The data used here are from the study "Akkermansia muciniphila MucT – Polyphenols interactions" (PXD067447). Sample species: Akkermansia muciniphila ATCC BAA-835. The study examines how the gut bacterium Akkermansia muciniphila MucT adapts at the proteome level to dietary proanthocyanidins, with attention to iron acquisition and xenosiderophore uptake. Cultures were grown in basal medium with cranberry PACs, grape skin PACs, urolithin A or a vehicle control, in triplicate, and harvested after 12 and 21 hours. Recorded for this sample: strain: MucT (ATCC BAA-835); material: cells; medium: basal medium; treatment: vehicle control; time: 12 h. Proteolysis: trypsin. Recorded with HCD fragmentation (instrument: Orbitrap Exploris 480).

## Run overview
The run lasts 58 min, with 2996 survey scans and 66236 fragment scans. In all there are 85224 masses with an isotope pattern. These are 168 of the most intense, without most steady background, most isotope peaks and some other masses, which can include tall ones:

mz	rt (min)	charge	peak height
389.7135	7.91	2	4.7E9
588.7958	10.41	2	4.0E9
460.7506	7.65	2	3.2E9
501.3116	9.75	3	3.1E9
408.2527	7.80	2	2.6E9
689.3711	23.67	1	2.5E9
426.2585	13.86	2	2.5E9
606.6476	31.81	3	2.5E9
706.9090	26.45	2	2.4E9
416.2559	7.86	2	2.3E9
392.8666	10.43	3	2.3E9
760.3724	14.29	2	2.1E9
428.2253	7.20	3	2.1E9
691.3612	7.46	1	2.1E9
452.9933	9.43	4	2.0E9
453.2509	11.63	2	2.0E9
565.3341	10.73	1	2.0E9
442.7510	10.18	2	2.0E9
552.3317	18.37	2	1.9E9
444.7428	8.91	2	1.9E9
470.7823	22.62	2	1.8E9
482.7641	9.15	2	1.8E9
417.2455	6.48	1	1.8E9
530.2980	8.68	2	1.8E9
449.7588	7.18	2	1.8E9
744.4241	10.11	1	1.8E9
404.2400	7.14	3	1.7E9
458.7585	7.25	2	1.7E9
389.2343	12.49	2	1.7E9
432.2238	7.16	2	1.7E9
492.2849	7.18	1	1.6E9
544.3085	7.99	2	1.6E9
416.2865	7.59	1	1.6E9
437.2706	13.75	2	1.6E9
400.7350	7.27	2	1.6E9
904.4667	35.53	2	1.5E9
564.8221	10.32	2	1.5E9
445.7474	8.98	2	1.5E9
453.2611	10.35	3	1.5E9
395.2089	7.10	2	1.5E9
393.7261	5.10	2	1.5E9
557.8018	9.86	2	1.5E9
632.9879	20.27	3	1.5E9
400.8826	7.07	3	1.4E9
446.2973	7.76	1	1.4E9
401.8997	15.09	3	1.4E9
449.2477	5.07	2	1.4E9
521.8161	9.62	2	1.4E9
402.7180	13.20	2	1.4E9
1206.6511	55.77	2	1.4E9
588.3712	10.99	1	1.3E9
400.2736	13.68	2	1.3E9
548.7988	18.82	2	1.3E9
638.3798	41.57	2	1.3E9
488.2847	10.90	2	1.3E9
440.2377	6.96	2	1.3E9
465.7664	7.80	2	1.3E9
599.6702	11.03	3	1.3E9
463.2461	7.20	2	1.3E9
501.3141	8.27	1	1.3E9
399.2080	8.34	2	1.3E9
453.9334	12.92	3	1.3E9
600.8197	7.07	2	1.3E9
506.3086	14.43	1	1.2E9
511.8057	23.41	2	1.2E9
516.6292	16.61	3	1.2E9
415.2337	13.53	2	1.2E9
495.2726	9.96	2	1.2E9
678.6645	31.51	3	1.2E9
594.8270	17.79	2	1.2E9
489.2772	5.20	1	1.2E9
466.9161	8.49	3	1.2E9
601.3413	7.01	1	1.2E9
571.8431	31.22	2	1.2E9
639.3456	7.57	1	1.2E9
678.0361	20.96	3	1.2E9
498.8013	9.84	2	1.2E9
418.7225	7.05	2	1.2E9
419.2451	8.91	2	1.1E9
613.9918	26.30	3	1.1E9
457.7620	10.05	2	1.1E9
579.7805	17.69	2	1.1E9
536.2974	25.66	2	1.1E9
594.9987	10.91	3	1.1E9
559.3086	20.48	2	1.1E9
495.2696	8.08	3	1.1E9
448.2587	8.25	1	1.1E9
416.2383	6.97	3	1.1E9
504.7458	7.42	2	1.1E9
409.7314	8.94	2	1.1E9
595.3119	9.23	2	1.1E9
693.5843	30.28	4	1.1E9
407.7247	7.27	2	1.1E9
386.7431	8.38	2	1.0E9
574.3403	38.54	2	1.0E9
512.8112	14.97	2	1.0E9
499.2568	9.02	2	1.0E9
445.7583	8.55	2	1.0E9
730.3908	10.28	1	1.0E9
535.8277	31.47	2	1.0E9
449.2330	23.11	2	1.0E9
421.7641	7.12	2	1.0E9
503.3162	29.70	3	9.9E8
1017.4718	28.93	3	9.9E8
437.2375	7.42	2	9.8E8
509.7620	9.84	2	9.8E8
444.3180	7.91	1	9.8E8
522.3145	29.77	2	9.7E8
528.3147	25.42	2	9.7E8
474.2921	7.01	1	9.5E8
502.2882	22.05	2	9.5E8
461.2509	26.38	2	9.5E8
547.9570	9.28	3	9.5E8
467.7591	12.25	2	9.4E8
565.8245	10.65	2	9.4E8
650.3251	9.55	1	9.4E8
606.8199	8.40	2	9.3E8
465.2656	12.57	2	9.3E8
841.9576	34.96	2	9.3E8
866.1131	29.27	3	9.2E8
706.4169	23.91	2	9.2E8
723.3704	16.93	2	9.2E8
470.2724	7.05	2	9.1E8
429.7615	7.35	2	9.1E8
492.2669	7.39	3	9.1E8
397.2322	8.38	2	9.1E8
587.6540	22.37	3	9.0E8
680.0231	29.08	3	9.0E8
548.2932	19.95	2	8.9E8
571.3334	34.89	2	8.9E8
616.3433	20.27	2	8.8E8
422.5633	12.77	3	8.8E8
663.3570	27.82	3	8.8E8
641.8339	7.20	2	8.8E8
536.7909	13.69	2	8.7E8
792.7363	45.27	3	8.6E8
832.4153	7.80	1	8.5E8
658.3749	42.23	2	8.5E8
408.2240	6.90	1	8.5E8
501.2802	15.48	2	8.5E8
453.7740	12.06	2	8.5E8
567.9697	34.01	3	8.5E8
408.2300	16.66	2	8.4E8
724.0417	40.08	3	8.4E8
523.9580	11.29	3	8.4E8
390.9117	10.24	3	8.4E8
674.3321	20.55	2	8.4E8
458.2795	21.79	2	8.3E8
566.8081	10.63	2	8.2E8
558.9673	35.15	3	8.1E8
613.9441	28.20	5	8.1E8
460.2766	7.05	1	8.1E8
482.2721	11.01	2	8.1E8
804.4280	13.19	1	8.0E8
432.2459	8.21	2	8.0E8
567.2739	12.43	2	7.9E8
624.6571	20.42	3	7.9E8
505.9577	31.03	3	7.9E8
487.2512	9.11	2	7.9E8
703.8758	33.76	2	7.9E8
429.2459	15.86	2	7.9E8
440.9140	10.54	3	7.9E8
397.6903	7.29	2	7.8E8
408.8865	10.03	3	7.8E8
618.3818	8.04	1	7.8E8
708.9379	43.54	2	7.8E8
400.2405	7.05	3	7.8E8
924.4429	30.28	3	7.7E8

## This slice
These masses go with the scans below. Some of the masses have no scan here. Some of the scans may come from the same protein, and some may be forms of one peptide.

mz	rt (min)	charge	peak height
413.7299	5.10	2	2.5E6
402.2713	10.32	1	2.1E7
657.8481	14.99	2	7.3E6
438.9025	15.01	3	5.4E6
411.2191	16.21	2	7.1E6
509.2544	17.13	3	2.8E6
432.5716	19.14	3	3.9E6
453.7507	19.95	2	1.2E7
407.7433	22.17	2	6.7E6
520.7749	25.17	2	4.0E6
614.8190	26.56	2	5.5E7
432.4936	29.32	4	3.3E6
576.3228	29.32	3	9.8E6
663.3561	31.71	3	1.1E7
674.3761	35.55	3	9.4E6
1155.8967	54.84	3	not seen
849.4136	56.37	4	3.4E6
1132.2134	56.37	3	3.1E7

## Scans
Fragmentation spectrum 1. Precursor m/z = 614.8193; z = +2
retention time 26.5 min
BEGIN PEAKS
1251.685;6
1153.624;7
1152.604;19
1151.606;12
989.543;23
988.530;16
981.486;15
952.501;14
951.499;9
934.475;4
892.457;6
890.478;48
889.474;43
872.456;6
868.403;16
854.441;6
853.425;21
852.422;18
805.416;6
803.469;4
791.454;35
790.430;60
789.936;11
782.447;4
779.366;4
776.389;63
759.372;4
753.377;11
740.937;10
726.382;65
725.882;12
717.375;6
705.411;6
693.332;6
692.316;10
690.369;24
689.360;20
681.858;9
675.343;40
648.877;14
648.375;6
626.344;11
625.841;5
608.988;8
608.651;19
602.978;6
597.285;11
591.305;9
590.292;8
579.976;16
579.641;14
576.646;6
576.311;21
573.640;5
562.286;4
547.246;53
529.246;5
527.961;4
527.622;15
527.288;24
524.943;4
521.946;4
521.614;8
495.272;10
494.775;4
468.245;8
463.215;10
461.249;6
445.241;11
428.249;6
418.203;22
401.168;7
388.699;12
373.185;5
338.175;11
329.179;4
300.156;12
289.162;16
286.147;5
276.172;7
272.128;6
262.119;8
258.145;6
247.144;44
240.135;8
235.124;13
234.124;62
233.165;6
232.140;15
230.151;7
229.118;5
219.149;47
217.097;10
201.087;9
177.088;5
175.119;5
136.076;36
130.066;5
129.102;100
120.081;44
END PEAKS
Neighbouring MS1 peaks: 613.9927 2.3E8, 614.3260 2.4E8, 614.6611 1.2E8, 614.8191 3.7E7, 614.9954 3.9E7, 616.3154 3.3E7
Sequence: VFIDGVEKYSA as its M+1 isotope (prob. 0.85)
Source protein: N-acetylglucosamine-6-phosphate deacetylase (Amuc_0948, B2UQP5)
What each peak is: imm F = 120.081, imm Y = 136.076, y2 = 177.088, a2 = 219.149, b2 = 247.144, y4 = 468.245, y5 = 597.285, y7 = 753.377, y8 = 868.403, y9 = 981.486

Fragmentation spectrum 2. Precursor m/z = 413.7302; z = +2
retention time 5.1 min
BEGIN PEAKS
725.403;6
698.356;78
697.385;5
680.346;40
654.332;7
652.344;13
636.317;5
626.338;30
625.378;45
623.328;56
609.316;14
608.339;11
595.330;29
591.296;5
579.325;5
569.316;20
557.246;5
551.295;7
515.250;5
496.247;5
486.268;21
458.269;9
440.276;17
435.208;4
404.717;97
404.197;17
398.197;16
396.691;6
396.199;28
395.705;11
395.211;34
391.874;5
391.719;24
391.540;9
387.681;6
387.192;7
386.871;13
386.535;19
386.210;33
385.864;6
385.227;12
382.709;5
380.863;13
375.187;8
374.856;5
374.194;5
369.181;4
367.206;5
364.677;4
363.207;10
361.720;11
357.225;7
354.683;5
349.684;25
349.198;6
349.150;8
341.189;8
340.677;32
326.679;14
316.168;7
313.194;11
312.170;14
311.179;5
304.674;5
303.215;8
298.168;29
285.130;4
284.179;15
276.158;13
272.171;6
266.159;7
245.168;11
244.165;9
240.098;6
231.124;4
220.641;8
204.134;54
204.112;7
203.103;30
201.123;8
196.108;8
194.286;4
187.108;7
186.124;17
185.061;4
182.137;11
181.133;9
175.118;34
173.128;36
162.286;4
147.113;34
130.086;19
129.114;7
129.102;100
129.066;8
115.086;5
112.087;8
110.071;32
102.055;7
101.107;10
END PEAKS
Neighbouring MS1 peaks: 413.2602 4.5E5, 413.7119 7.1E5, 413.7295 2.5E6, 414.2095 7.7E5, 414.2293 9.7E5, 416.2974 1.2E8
Sequence: TVREHGK (prob. 0.99)
Source protein: Peptidase U32 (Amuc_0917, B2UQL4)
What each peak is: imm K = 101.107, imm E = 102.055, imm H = 110.071, imm R-NH3 = 112.087, y1-H2O = 129.102, imm R = 129.114, y1-NH3 = 130.086, y1 = 147.113, a2 = 173.128, y2-H2O = 186.124, y2-NH3 = 187.108, b2 = 201.123, y2 = 204.134, b5++ = 312.170, b6++ = 340.677, y3 = 341.189, b3 = 357.225, y6++ = 363.207, a4 = 458.269, b4 = 486.268, a5 = 595.330, y5-NH3 = 609.316, b5 = 623.328, y5 = 626.338, b6 = 680.346, y6 = 725.403

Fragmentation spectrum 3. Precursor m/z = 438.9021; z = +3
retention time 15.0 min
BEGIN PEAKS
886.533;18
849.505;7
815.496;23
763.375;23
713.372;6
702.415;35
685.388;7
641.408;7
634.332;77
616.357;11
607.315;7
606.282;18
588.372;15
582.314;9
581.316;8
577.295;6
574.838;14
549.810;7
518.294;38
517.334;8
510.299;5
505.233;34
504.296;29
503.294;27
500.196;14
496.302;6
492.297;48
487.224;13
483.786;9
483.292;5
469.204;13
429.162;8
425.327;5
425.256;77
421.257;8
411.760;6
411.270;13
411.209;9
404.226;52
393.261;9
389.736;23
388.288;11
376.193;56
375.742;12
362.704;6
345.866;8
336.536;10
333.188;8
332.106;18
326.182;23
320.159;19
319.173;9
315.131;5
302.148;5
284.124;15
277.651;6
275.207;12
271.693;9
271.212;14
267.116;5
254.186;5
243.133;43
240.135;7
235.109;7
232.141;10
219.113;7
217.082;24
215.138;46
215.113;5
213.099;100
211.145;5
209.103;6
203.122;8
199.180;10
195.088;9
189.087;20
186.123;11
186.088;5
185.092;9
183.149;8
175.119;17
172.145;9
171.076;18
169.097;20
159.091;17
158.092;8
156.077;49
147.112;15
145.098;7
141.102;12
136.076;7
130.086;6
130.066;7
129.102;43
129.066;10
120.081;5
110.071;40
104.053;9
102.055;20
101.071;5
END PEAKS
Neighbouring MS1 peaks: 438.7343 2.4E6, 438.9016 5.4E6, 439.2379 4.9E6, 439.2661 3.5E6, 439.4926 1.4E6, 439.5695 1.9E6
Sequence: TDDPALNAELKK (prob. 0.99)
Source protein: Peptidase U32 (Amuc_0917, B2UQL4)
What each peak is: imm E = 102.055, y1-H2O = 129.102, y1-NH3 = 130.086, y1 = 147.112, a2 = 189.087, b2 = 217.082, y2 = 275.207, b3 = 332.106, y3 = 388.288, b4 = 429.162, y9-H2O++ = 483.292, y9-NH3++ = 483.786, y9++ = 492.297, b5 = 500.196, y4 = 517.334, y10++ = 549.810, y5 = 588.372, y11++ = 607.315, y6-NH3 = 685.388, y6 = 702.415, y7 = 815.496, y8 = 886.533
Likely interfering peptide: RKTAIAHAWLTEGSGR (4+, m/z 439.24): y1 = 175.119, y2 = 232.141, y3 = 319.173, y4 = 376.193, y5 = 505.233, y6 = 606.282, b6 = 641.408, b8 = 849.505

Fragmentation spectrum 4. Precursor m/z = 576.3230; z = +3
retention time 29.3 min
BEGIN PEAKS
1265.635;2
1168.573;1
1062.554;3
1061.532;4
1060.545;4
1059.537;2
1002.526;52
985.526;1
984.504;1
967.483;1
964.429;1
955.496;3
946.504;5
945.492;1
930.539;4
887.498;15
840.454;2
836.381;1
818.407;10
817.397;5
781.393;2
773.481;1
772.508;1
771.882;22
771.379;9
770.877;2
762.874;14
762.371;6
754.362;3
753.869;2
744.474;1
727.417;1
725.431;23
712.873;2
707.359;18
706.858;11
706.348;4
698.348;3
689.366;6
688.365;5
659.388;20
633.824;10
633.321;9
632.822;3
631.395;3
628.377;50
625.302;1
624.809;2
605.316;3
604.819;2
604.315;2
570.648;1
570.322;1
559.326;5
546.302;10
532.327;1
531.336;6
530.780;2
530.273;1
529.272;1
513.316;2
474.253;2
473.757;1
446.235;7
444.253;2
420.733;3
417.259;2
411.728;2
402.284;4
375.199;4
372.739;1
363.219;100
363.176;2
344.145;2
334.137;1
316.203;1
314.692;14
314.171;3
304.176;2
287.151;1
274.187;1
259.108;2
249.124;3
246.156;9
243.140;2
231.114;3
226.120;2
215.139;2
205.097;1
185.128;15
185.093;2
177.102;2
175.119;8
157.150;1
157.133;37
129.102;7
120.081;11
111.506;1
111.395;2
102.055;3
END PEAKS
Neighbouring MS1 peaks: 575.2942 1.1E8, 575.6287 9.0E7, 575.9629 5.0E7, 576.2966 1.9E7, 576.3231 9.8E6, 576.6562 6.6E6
Sequence: FRLELLDDPPEKVR (prob. 0.99)
Source protein: Peptidase U32 (Amuc_0917, B2UQL4)
What each peak is: imm E = 102.055, imm F = 120.081, y1 = 175.119, y2 = 274.187, b2-NH3 = 287.151, b2 = 304.176, y5++ = 314.692, internal LDD = 344.145, y6++ = 363.219, y3 = 402.284, y7-H2O++ = 411.728, b3 = 417.259, y7++ = 420.733, b7++ = 444.253, y4-H2O = 513.316, b4-NH3 = 529.272, b4 = 546.302, parent-H2O+++ = 570.322, parent-NH3+++ = 570.648, y5 = 628.377, a5 = 631.395, b5 = 659.388, y6 = 725.431, y7 = 840.454, b7 = 887.498, b8 = 1002.526
Likely interfering peptide: AIEFGFNKEELAEAR (3+, m/z 575.29): b2 = 185.128, y2 = 246.156, b3 = 314.171, y3 = 375.199, y4 = 446.235, y6 = 688.365, y9 = 1059.537

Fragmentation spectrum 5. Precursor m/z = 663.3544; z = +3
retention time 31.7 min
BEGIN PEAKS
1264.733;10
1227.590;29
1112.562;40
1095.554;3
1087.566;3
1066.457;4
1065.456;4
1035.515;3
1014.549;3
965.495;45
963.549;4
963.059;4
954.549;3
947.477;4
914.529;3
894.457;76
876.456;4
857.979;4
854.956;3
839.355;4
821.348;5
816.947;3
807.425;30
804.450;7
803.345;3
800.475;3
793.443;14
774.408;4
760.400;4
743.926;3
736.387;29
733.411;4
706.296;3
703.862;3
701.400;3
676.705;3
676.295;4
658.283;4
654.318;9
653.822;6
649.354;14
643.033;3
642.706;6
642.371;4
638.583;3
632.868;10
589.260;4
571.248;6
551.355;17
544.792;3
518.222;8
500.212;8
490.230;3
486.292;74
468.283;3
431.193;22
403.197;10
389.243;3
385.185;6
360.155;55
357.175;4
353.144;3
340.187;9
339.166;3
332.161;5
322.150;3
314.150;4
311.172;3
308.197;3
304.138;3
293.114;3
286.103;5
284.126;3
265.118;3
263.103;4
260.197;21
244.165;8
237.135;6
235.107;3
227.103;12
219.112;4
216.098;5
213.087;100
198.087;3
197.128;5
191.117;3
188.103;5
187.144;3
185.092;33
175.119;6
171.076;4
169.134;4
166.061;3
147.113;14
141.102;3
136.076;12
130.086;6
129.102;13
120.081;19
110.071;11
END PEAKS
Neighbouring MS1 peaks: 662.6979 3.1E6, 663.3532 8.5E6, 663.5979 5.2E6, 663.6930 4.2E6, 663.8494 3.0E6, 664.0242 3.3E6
Sequence: ESSVPSHPPASFTLPPLPK (prob. 0.90)
Source protein: Peptidase U32 (Amuc_0917, B2UQL4)
What each peak is: imm H = 110.071, imm F = 120.081, y1-H2O = 129.102, y1-NH3 = 130.086, y1 = 147.113, y2 = 244.165, b3-H2O = 286.103, y5 = 551.355, y12++ = 632.868, y13++ = 701.400, y15++ = 793.443, y12 = 1264.733

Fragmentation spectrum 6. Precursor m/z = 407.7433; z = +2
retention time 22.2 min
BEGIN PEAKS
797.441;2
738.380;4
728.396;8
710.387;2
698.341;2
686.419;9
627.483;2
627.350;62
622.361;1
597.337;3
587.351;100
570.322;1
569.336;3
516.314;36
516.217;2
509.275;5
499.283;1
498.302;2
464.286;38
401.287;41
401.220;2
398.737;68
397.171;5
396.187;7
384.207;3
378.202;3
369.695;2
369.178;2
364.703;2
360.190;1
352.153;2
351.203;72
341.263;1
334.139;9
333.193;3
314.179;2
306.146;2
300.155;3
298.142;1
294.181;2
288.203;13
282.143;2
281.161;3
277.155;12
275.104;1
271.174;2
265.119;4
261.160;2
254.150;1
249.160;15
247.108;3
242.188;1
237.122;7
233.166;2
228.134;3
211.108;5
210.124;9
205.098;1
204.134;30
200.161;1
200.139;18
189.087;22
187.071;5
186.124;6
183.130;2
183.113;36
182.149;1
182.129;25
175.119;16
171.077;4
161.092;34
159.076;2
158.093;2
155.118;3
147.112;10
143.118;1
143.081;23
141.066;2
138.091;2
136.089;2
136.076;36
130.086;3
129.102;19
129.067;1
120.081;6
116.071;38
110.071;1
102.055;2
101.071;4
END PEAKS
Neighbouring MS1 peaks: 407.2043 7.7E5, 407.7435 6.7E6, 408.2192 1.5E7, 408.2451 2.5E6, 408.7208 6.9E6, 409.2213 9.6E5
Sequence: QVADLLR (prob. 0.99)
Source protein: Peptidase U32 (Amuc_0917, B2UQL4)
What each peak is: a1 = 101.071, y1-NH3 = 158.093, y1 = 175.119, a2 = 200.139, b2-H2O = 210.124, b2-NH3 = 211.108, b2 = 228.134, a3 = 271.174, b3-H2O = 281.161, b3-NH3 = 282.143, y2 = 288.203, y5++ = 294.181, internal ADL = 300.155, b4-H2O = 396.187, b4-NH3 = 397.171, parent-H2O++ = 398.737, y3 = 401.287, y4-H2O = 498.302, y4-NH3 = 499.283, b5-H2O = 509.275, y4 = 516.314, y5-H2O = 569.336, y5-NH3 = 570.322, y5 = 587.351, b6-H2O = 622.361, y6 = 686.419
Likely interfering peptide: STYIFGK (2+, m/z 408.22): y1 = 147.112, b2 = 189.087, y2 = 204.134, y3 = 351.203, b3 = 352.153, y4 = 464.286, y5 = 627.350, y6 = 728.396

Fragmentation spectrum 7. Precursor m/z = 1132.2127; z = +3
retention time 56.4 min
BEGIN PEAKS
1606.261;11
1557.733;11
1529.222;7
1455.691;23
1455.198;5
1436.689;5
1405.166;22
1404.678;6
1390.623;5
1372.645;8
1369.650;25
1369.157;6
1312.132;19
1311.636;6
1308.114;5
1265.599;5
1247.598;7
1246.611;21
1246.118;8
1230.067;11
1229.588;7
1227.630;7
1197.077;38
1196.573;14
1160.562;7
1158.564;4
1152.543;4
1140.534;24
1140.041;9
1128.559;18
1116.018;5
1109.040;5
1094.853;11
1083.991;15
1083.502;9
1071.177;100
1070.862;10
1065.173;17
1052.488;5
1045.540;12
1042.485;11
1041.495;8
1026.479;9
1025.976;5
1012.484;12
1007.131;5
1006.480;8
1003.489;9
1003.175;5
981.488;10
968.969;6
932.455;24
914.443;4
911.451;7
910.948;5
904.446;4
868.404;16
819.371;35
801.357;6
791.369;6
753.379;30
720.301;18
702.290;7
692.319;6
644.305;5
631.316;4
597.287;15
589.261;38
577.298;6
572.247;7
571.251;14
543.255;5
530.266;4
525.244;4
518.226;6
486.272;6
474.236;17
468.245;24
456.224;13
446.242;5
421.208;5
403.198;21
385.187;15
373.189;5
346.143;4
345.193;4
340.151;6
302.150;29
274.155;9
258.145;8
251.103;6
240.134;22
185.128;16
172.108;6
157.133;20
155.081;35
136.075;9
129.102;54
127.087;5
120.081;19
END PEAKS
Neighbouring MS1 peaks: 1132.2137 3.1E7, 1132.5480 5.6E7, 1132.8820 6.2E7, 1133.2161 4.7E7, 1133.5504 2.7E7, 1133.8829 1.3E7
Sequence: IAPGFTADMVLLDDDFNTCKVFIDGVEKYSA (prob. 0.99)
Source protein: N-acetylglucosamine-6-phosphate deacetylase (Amuc_0948, B2UQP5)
What each peak is: imm F = 120.081, imm Y = 136.075, a2 = 157.133, b2 = 185.128, internal PGF = 302.150, y3 = 340.151, internal DMV = 346.143, internal APGF = 373.189, internal PGFT = 403.198, internal EKY = 421.208, y4 = 468.245, internal PGFTA = 474.236, b5 = 486.272, internal PGFTAD = 589.261, y5 = 597.287, y7 = 753.379, y8 = 868.404, y16++ = 910.948, y16++ iso1 = 911.451, y9 = 981.488, b10 = 1003.489, y18++ = 1025.976, y18++ iso1 = 1026.479, y19++ = 1083.502, y10 = 1128.559, y20++ = 1140.041, y20++ iso1 = 1140.534, y21++ = 1196.573, y21++ iso1 = 1197.077, y11 = 1227.630, y22++ = 1246.118, y22++ iso1 = 1246.611, y23++ = 1311.636, y24++ = 1369.157, y25++ = 1404.678, y26++ = 1455.198, b27-NH3++ = 1455.691

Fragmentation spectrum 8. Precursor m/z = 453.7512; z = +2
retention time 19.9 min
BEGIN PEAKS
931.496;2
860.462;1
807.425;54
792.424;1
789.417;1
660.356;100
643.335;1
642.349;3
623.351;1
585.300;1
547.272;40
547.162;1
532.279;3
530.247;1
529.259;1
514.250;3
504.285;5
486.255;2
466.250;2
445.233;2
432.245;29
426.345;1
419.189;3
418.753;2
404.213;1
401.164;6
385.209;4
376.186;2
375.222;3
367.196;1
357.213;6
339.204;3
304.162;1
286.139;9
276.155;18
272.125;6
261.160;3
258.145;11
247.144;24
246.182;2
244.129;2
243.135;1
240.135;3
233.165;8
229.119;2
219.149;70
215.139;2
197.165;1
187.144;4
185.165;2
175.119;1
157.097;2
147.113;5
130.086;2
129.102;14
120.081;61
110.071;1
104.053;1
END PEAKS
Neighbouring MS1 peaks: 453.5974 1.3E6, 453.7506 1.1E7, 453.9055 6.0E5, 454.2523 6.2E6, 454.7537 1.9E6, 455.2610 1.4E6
Sequence: VFIDGVEK (prob. 0.99)
Source protein: N-acetylglucosamine-6-phosphate deacetylase (Amuc_0948, B2UQP5)
What each peak is: imm F = 120.081, y1-H2O = 129.102, y1-NH3 = 130.086, y1 = 147.113, internal GV = 157.097, a2 = 219.149, internal ID = 229.119, internal FI-CO = 233.165, b2 = 247.144, y2-H2O = 258.145, internal FI = 261.160, internal DGV = 272.125, y2 = 276.155, internal IDG = 286.139, y3-H2O = 357.213, y3 = 375.222, internal FID = 376.186, internal IDGV = 385.209, internal DGVE = 401.164, y7++ = 404.213, y4 = 432.245, parent-NH3++ = 445.233, a5 = 504.285, y5-H2O = 529.259, y5-NH3 = 530.247, b5 = 532.279, y5 = 547.272, y6-H2O = 642.349, y6-NH3 = 643.335, y6 = 660.356, y7-H2O = 789.417, y7 = 807.425

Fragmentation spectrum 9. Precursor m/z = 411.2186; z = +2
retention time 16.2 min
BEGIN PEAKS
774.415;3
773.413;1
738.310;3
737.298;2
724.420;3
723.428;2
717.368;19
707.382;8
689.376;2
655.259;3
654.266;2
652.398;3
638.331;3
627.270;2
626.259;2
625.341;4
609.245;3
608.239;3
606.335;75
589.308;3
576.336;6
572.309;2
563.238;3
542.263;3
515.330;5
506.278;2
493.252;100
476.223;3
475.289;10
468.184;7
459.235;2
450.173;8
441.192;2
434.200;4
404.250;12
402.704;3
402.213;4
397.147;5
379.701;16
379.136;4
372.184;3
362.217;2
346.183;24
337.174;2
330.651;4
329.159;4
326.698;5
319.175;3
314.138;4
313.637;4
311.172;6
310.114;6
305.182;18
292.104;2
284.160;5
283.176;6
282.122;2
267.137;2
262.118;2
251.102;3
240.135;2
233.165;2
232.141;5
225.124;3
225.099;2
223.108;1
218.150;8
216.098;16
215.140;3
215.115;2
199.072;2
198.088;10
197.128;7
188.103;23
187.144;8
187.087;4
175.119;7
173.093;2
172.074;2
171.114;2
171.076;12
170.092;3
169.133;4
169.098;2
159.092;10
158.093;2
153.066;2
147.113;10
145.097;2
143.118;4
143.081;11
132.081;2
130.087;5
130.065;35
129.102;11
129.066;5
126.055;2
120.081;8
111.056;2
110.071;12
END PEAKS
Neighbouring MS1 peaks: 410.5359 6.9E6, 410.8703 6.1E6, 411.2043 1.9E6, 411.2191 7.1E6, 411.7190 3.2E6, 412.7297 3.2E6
Sequence: NTLFNGR (prob. 0.99)
Source protein: Peptidase U32 (Amuc_0917, B2UQL4)
What each peak is: imm F = 120.081, y1-NH3 = 158.093, y1 = 175.119, internal TL-CO = 187.144, a2 = 188.103, internal TL-H2O = 197.128, b2-H2O = 198.088, b2-NH3 = 199.072, y2-NH3 = 215.115, internal TL = 215.140, b2 = 216.098, y2 = 232.141, internal FN = 262.118, b3-H2O = 311.172, y3-NH3 = 329.159, y3 = 346.183, parent-H2O++ = 402.213, parent-NH3++ = 402.704, y4-NH3 = 476.223, y4 = 493.252, y5-NH3 = 589.308, y5 = 606.335, y6-H2O = 689.376, y6 = 707.382
Likely interfering peptide: DGHSAWTAVSAK (3+, m/z 410.54): y1 = 147.113, y2 = 218.150, y3 = 305.182, b3 = 310.114, b4 = 397.147, y4 = 404.250, b5 = 468.184, y5 = 475.289, y6 = 576.336, b6 = 654.266

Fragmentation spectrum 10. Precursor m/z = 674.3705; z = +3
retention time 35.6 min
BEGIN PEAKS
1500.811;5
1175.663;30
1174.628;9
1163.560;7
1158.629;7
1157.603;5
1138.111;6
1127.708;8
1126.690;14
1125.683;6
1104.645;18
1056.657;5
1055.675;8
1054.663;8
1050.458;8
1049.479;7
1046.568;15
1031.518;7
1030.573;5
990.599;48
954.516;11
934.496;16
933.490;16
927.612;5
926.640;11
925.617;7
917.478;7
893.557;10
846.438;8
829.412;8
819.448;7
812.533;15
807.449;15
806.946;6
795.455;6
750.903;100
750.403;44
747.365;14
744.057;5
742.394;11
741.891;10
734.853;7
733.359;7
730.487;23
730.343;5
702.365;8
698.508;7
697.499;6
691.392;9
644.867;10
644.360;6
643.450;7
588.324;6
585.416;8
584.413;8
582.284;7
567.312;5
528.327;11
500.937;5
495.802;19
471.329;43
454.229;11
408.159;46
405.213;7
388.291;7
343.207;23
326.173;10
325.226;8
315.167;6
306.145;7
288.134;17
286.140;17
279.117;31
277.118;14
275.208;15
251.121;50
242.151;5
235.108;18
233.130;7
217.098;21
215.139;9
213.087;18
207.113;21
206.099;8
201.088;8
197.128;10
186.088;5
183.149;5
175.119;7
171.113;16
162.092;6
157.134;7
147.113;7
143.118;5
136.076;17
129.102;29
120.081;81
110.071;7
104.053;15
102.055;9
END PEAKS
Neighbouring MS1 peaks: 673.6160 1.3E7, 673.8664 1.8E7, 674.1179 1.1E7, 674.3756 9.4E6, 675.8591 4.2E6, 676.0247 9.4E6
Sequence: IGDFSLNVANPYSAAILKK (prob. 0.90)
Source protein: Peptidase U32 (Amuc_0917, B2UQL4)
What each peak is: imm F = 120.081, y1-H2O = 129.102, imm Y = 136.076, a2 = 143.118, y1 = 147.113, b2 = 171.113, y2 = 275.208, b3 = 286.140, internal SLN = 315.167, y3 = 388.291, y9++ = 495.802, y6 = 643.450, b7-NH3 = 730.343, y7 = 730.487, b7 = 747.365, b8-NH3 = 829.412, b8 = 846.438, y8 = 893.557, b9 = 917.478, y18++ = 954.516, y9 = 990.599, b10 = 1031.518, y10 = 1104.645, y11 = 1175.663
Likely interfering peptide: MFEIPDIQLNQYGKPAR (3+, m/z 674.01): y1 = 175.119, b2 = 279.117, y3 = 343.207, b3 = 408.159, y5 = 528.327, y6 = 691.392, y7 = 819.448, y8 = 933.490, y10 = 1174.628

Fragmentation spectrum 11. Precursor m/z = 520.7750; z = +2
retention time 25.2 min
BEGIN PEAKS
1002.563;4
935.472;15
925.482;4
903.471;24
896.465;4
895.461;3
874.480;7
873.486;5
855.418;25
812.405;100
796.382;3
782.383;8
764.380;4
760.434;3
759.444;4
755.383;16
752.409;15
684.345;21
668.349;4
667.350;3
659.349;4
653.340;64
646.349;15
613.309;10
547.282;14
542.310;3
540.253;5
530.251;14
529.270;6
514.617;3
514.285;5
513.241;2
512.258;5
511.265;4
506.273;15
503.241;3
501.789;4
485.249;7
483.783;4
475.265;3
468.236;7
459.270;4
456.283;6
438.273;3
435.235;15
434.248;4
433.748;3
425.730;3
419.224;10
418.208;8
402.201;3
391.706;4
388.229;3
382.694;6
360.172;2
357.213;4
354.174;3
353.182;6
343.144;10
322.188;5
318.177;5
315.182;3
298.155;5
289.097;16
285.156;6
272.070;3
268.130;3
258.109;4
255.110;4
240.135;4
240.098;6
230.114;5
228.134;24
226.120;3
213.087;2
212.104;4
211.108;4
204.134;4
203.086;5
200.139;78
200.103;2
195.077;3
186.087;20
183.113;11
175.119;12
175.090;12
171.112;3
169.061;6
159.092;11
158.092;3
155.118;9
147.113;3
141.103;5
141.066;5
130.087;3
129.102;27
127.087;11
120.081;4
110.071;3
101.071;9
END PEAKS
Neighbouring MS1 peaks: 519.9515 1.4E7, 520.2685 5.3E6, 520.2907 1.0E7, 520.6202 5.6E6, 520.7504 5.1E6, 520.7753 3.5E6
Sequence: NLGAAQYFR as its M+1 isotope (prob. 0.99)
Source protein: Peptidase U32 (Amuc_0917, B2UQL4)
What each peak is: imm Q = 101.071, imm F = 120.081, y1-NH3 = 158.092, y1 = 175.119, internal GAA = 200.103, a2 = 200.139, b2-NH3 = 211.108, b2 = 228.134, b3-NH3 = 268.130, b3 = 285.156, y2 = 322.188, y3 = 485.249, parent-H2O++ = 511.265, y4 = 613.309, y5 = 684.345, y6 = 755.383, y7 = 812.405, y8 = 925.482

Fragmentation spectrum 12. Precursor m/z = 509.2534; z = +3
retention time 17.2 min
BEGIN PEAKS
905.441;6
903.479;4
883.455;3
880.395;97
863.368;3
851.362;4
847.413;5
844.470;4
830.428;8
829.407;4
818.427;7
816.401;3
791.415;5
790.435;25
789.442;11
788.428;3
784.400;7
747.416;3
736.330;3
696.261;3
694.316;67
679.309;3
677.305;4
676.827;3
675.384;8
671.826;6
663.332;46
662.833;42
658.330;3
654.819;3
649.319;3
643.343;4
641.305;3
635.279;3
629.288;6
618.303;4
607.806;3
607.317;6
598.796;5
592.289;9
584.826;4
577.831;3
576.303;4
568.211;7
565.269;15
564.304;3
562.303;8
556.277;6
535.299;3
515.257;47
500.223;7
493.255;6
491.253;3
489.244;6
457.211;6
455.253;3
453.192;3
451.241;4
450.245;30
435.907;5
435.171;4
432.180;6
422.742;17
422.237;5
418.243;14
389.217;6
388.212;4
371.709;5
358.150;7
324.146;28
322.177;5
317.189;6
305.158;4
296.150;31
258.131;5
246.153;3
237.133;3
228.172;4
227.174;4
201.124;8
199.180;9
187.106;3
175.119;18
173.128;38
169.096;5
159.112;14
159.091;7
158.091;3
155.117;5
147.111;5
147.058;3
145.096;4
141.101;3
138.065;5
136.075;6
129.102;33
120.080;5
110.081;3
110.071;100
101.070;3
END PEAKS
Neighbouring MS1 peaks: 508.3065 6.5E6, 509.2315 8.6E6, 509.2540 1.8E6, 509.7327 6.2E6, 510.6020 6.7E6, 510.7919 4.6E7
Sequence: YRELLDGSC[Propionamide]TAAR (prob. 0.40)
Source protein: Peptidase U32 (Amuc_0917, B2UQL4), if the peptide is right
What each peak is: imm Y = 136.075, y1-NH3 = 158.091, y1 = 175.119, y2 = 246.153, y3 = 317.189, y4 = 418.243, b3-NH3 = 432.180, b4 = 562.303, y5 = 592.289, b5 = 675.384, y6 = 679.309, y7 = 736.330, b7-H2O = 829.407, y8 = 851.362

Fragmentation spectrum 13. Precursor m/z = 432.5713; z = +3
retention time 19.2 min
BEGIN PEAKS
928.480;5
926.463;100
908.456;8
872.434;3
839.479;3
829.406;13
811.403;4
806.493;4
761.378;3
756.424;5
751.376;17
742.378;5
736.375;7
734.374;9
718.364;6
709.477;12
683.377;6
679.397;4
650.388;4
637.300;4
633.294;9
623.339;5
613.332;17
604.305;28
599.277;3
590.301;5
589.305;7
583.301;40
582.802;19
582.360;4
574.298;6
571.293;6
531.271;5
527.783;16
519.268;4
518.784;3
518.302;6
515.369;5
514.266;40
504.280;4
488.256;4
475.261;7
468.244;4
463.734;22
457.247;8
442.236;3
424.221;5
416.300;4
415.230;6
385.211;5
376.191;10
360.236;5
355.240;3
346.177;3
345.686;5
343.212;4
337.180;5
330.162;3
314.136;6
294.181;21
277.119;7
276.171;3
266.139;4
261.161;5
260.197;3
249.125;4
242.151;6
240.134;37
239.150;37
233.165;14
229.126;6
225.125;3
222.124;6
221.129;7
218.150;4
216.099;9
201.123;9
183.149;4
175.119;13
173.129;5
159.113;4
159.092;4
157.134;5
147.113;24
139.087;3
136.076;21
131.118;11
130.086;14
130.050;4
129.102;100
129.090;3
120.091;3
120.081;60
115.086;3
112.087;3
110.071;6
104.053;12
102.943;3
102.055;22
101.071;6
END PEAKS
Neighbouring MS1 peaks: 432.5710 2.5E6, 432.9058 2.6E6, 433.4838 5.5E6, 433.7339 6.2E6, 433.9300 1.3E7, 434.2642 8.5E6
Sequence: IQKPSEVGYFK (prob. 0.99)
Source protein: Peptidase U32 (Amuc_0917, B2UQL4)
What each peak is: imm Q = 101.071, imm E = 102.055, imm F = 120.081, y1-H2O = 129.102, y1-NH3 = 130.086, imm Y = 136.076, y1 = 147.113, b2-NH3 = 225.125, y3++ = 229.126, b2 = 242.151, y4-NH3++ = 249.125, y2-H2O = 276.171, y2 = 294.181, internal PSE = 314.136, y3 = 457.247, y8++ = 463.734, y4 = 514.266, y9-H2O++ = 518.784, y9-NH3++ = 519.268, y9++ = 527.783, y10-H2O++ = 582.802, y10-NH3++ = 583.301, y5 = 613.332, b6 = 683.377, y6 = 742.378, y7-H2O = 811.403, y7 = 829.406, y8-H2O = 908.456, y8 = 926.463

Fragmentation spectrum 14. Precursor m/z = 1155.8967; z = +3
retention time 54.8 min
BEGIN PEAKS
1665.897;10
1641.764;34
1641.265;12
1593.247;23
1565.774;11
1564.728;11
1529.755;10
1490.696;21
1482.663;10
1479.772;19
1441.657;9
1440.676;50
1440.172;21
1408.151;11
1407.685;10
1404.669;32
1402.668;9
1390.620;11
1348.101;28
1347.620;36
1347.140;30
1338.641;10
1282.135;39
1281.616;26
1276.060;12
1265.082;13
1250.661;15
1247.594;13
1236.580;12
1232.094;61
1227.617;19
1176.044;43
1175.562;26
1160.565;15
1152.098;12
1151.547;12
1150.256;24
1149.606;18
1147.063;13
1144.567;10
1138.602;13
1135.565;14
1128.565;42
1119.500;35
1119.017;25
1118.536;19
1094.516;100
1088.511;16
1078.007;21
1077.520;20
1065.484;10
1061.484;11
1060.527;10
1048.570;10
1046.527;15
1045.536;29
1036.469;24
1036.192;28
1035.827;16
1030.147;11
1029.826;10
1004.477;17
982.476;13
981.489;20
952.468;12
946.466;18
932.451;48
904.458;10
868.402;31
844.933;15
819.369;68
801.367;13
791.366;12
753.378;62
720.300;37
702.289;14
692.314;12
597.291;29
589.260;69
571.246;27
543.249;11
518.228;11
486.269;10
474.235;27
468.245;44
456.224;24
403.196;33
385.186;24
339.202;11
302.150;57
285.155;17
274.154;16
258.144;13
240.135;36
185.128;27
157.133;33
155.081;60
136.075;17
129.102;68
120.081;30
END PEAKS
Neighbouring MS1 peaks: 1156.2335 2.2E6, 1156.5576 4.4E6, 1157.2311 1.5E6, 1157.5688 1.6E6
Relative to scan 7, the neutral mass is about 71.05 Da heavier. Recurring here: scan 7's b5, y4, y5, y7, y8, y9, y10 and y11. Moved by the same mass, divided by the ion's charge: that scan's y16++ to 946.466, y18++ to 1061.484, y19++ to 1119.017, y20++ to 1175.562, y21++ to 1232.094.
Sequence: IAPGFTADMVLLDDDFNTC[Propionamide]KVFIDGVEKYSA (prob. 0.75)
Source protein: N-acetylglucosamine-6-phosphate deacetylase (Amuc_0948, B2UQP5), if the peptide is right
What each peak is: imm F = 120.081, imm Y = 136.075, a2 = 157.133, b2 = 185.128, internal PGF = 302.150, b4 = 339.202, internal PGFT = 403.196, y4 = 468.245, internal PGFTA = 474.235, b5 = 486.269, internal PGFTAD = 589.260, y5 = 597.291, y7 = 753.378, y8 = 868.402, y16++ = 946.466, y9 = 981.489, y18++ = 1061.484, y29+++ = 1094.516, y19++ = 1119.017, y10 = 1128.565, b21-H2O++ = 1160.565, y20++ = 1175.562, y11 = 1227.617, y21++ = 1232.094, y22++ = 1281.616, y23-NH3++ = 1338.641, y23++ = 1347.140, y24++ = 1404.669, y25++ = 1440.172, y25++ iso1 = 1440.676, y26++ = 1490.696, y13 = 1529.755, y29++ = 1641.265, y29++ iso1 = 1641.764

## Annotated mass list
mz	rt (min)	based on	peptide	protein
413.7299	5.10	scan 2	TVREHGK	Peptidase U32 (B2UQL4)
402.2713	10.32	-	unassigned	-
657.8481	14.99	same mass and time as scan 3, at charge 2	TDDPALNAELKK	Peptidase U32 (B2UQL4)
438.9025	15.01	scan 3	TDDPALNAELKK	Peptidase U32 (B2UQL4)
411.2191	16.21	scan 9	NTLFNGR	Peptidase U32 (B2UQL4)
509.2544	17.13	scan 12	YRELLDGSC[Propionamide]TAAR (only a guess)	Peptidase U32 (B2UQL4), if the peptide is right
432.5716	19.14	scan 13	IQKPSEVGYFK	Peptidase U32 (B2UQL4)
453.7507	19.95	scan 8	VFIDGVEK	N-acetylglucosamine-6-phosphate deacetylase (B2UQP5)
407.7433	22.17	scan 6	QVADLLR	Peptidase U32 (B2UQL4)
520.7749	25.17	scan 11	NLGAAQYFR as its M+1 isotope	Peptidase U32 (B2UQL4)
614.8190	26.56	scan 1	VFIDGVEKYSA as its M+1 isotope	N-acetylglucosamine-6-phosphate deacetylase (B2UQP5)
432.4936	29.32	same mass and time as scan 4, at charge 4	FRLELLDDPPEKVR	Peptidase U32 (B2UQL4)
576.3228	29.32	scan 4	FRLELLDDPPEKVR	Peptidase U32 (B2UQL4)
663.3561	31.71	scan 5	ESSVPSHPPASFTLPPLPK	Peptidase U32 (B2UQL4)
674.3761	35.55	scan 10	IGDFSLNVANPYSAAILKK	Peptidase U32 (B2UQL4)
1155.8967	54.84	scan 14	IAPGFTADMVLLDDDFNTC[Propionamide]KVFIDGVEKYSA (uncertain)	N-acetylglucosamine-6-phosphate deacetylase (B2UQP5), if the peptide is right
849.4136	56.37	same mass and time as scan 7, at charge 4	IAPGFTADMVLLDDDFNTCKVFIDGVEKYSA	N-acetylglucosamine-6-phosphate deacetylase (B2UQP5)
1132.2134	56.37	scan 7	IAPGFTADMVLLDDDFNTCKVFIDGVEKYSA	N-acetylglucosamine-6-phosphate deacetylase (B2UQP5)

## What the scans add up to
- Scans 1, 7 and 8: 3 peptides of N-acetylglucosamine-6-phosphate deacetylase (Amuc_0948, B2UQP5). These scans cover residues 352-382 of its 382 residues. Scan 14 may belong here too.
- Scans 2, 3, 4, 5, 6, 9, 10, 11 and 13: 9 peptides of Peptidase U32 (Amuc_0917, B2UQL4). These scans cover residues 412-423, 528-546, 594-600, 611-621, 635-643, 650-668, 685-691, 758-764 and 783-796 of its 835 residues. Scan 12 may belong here too.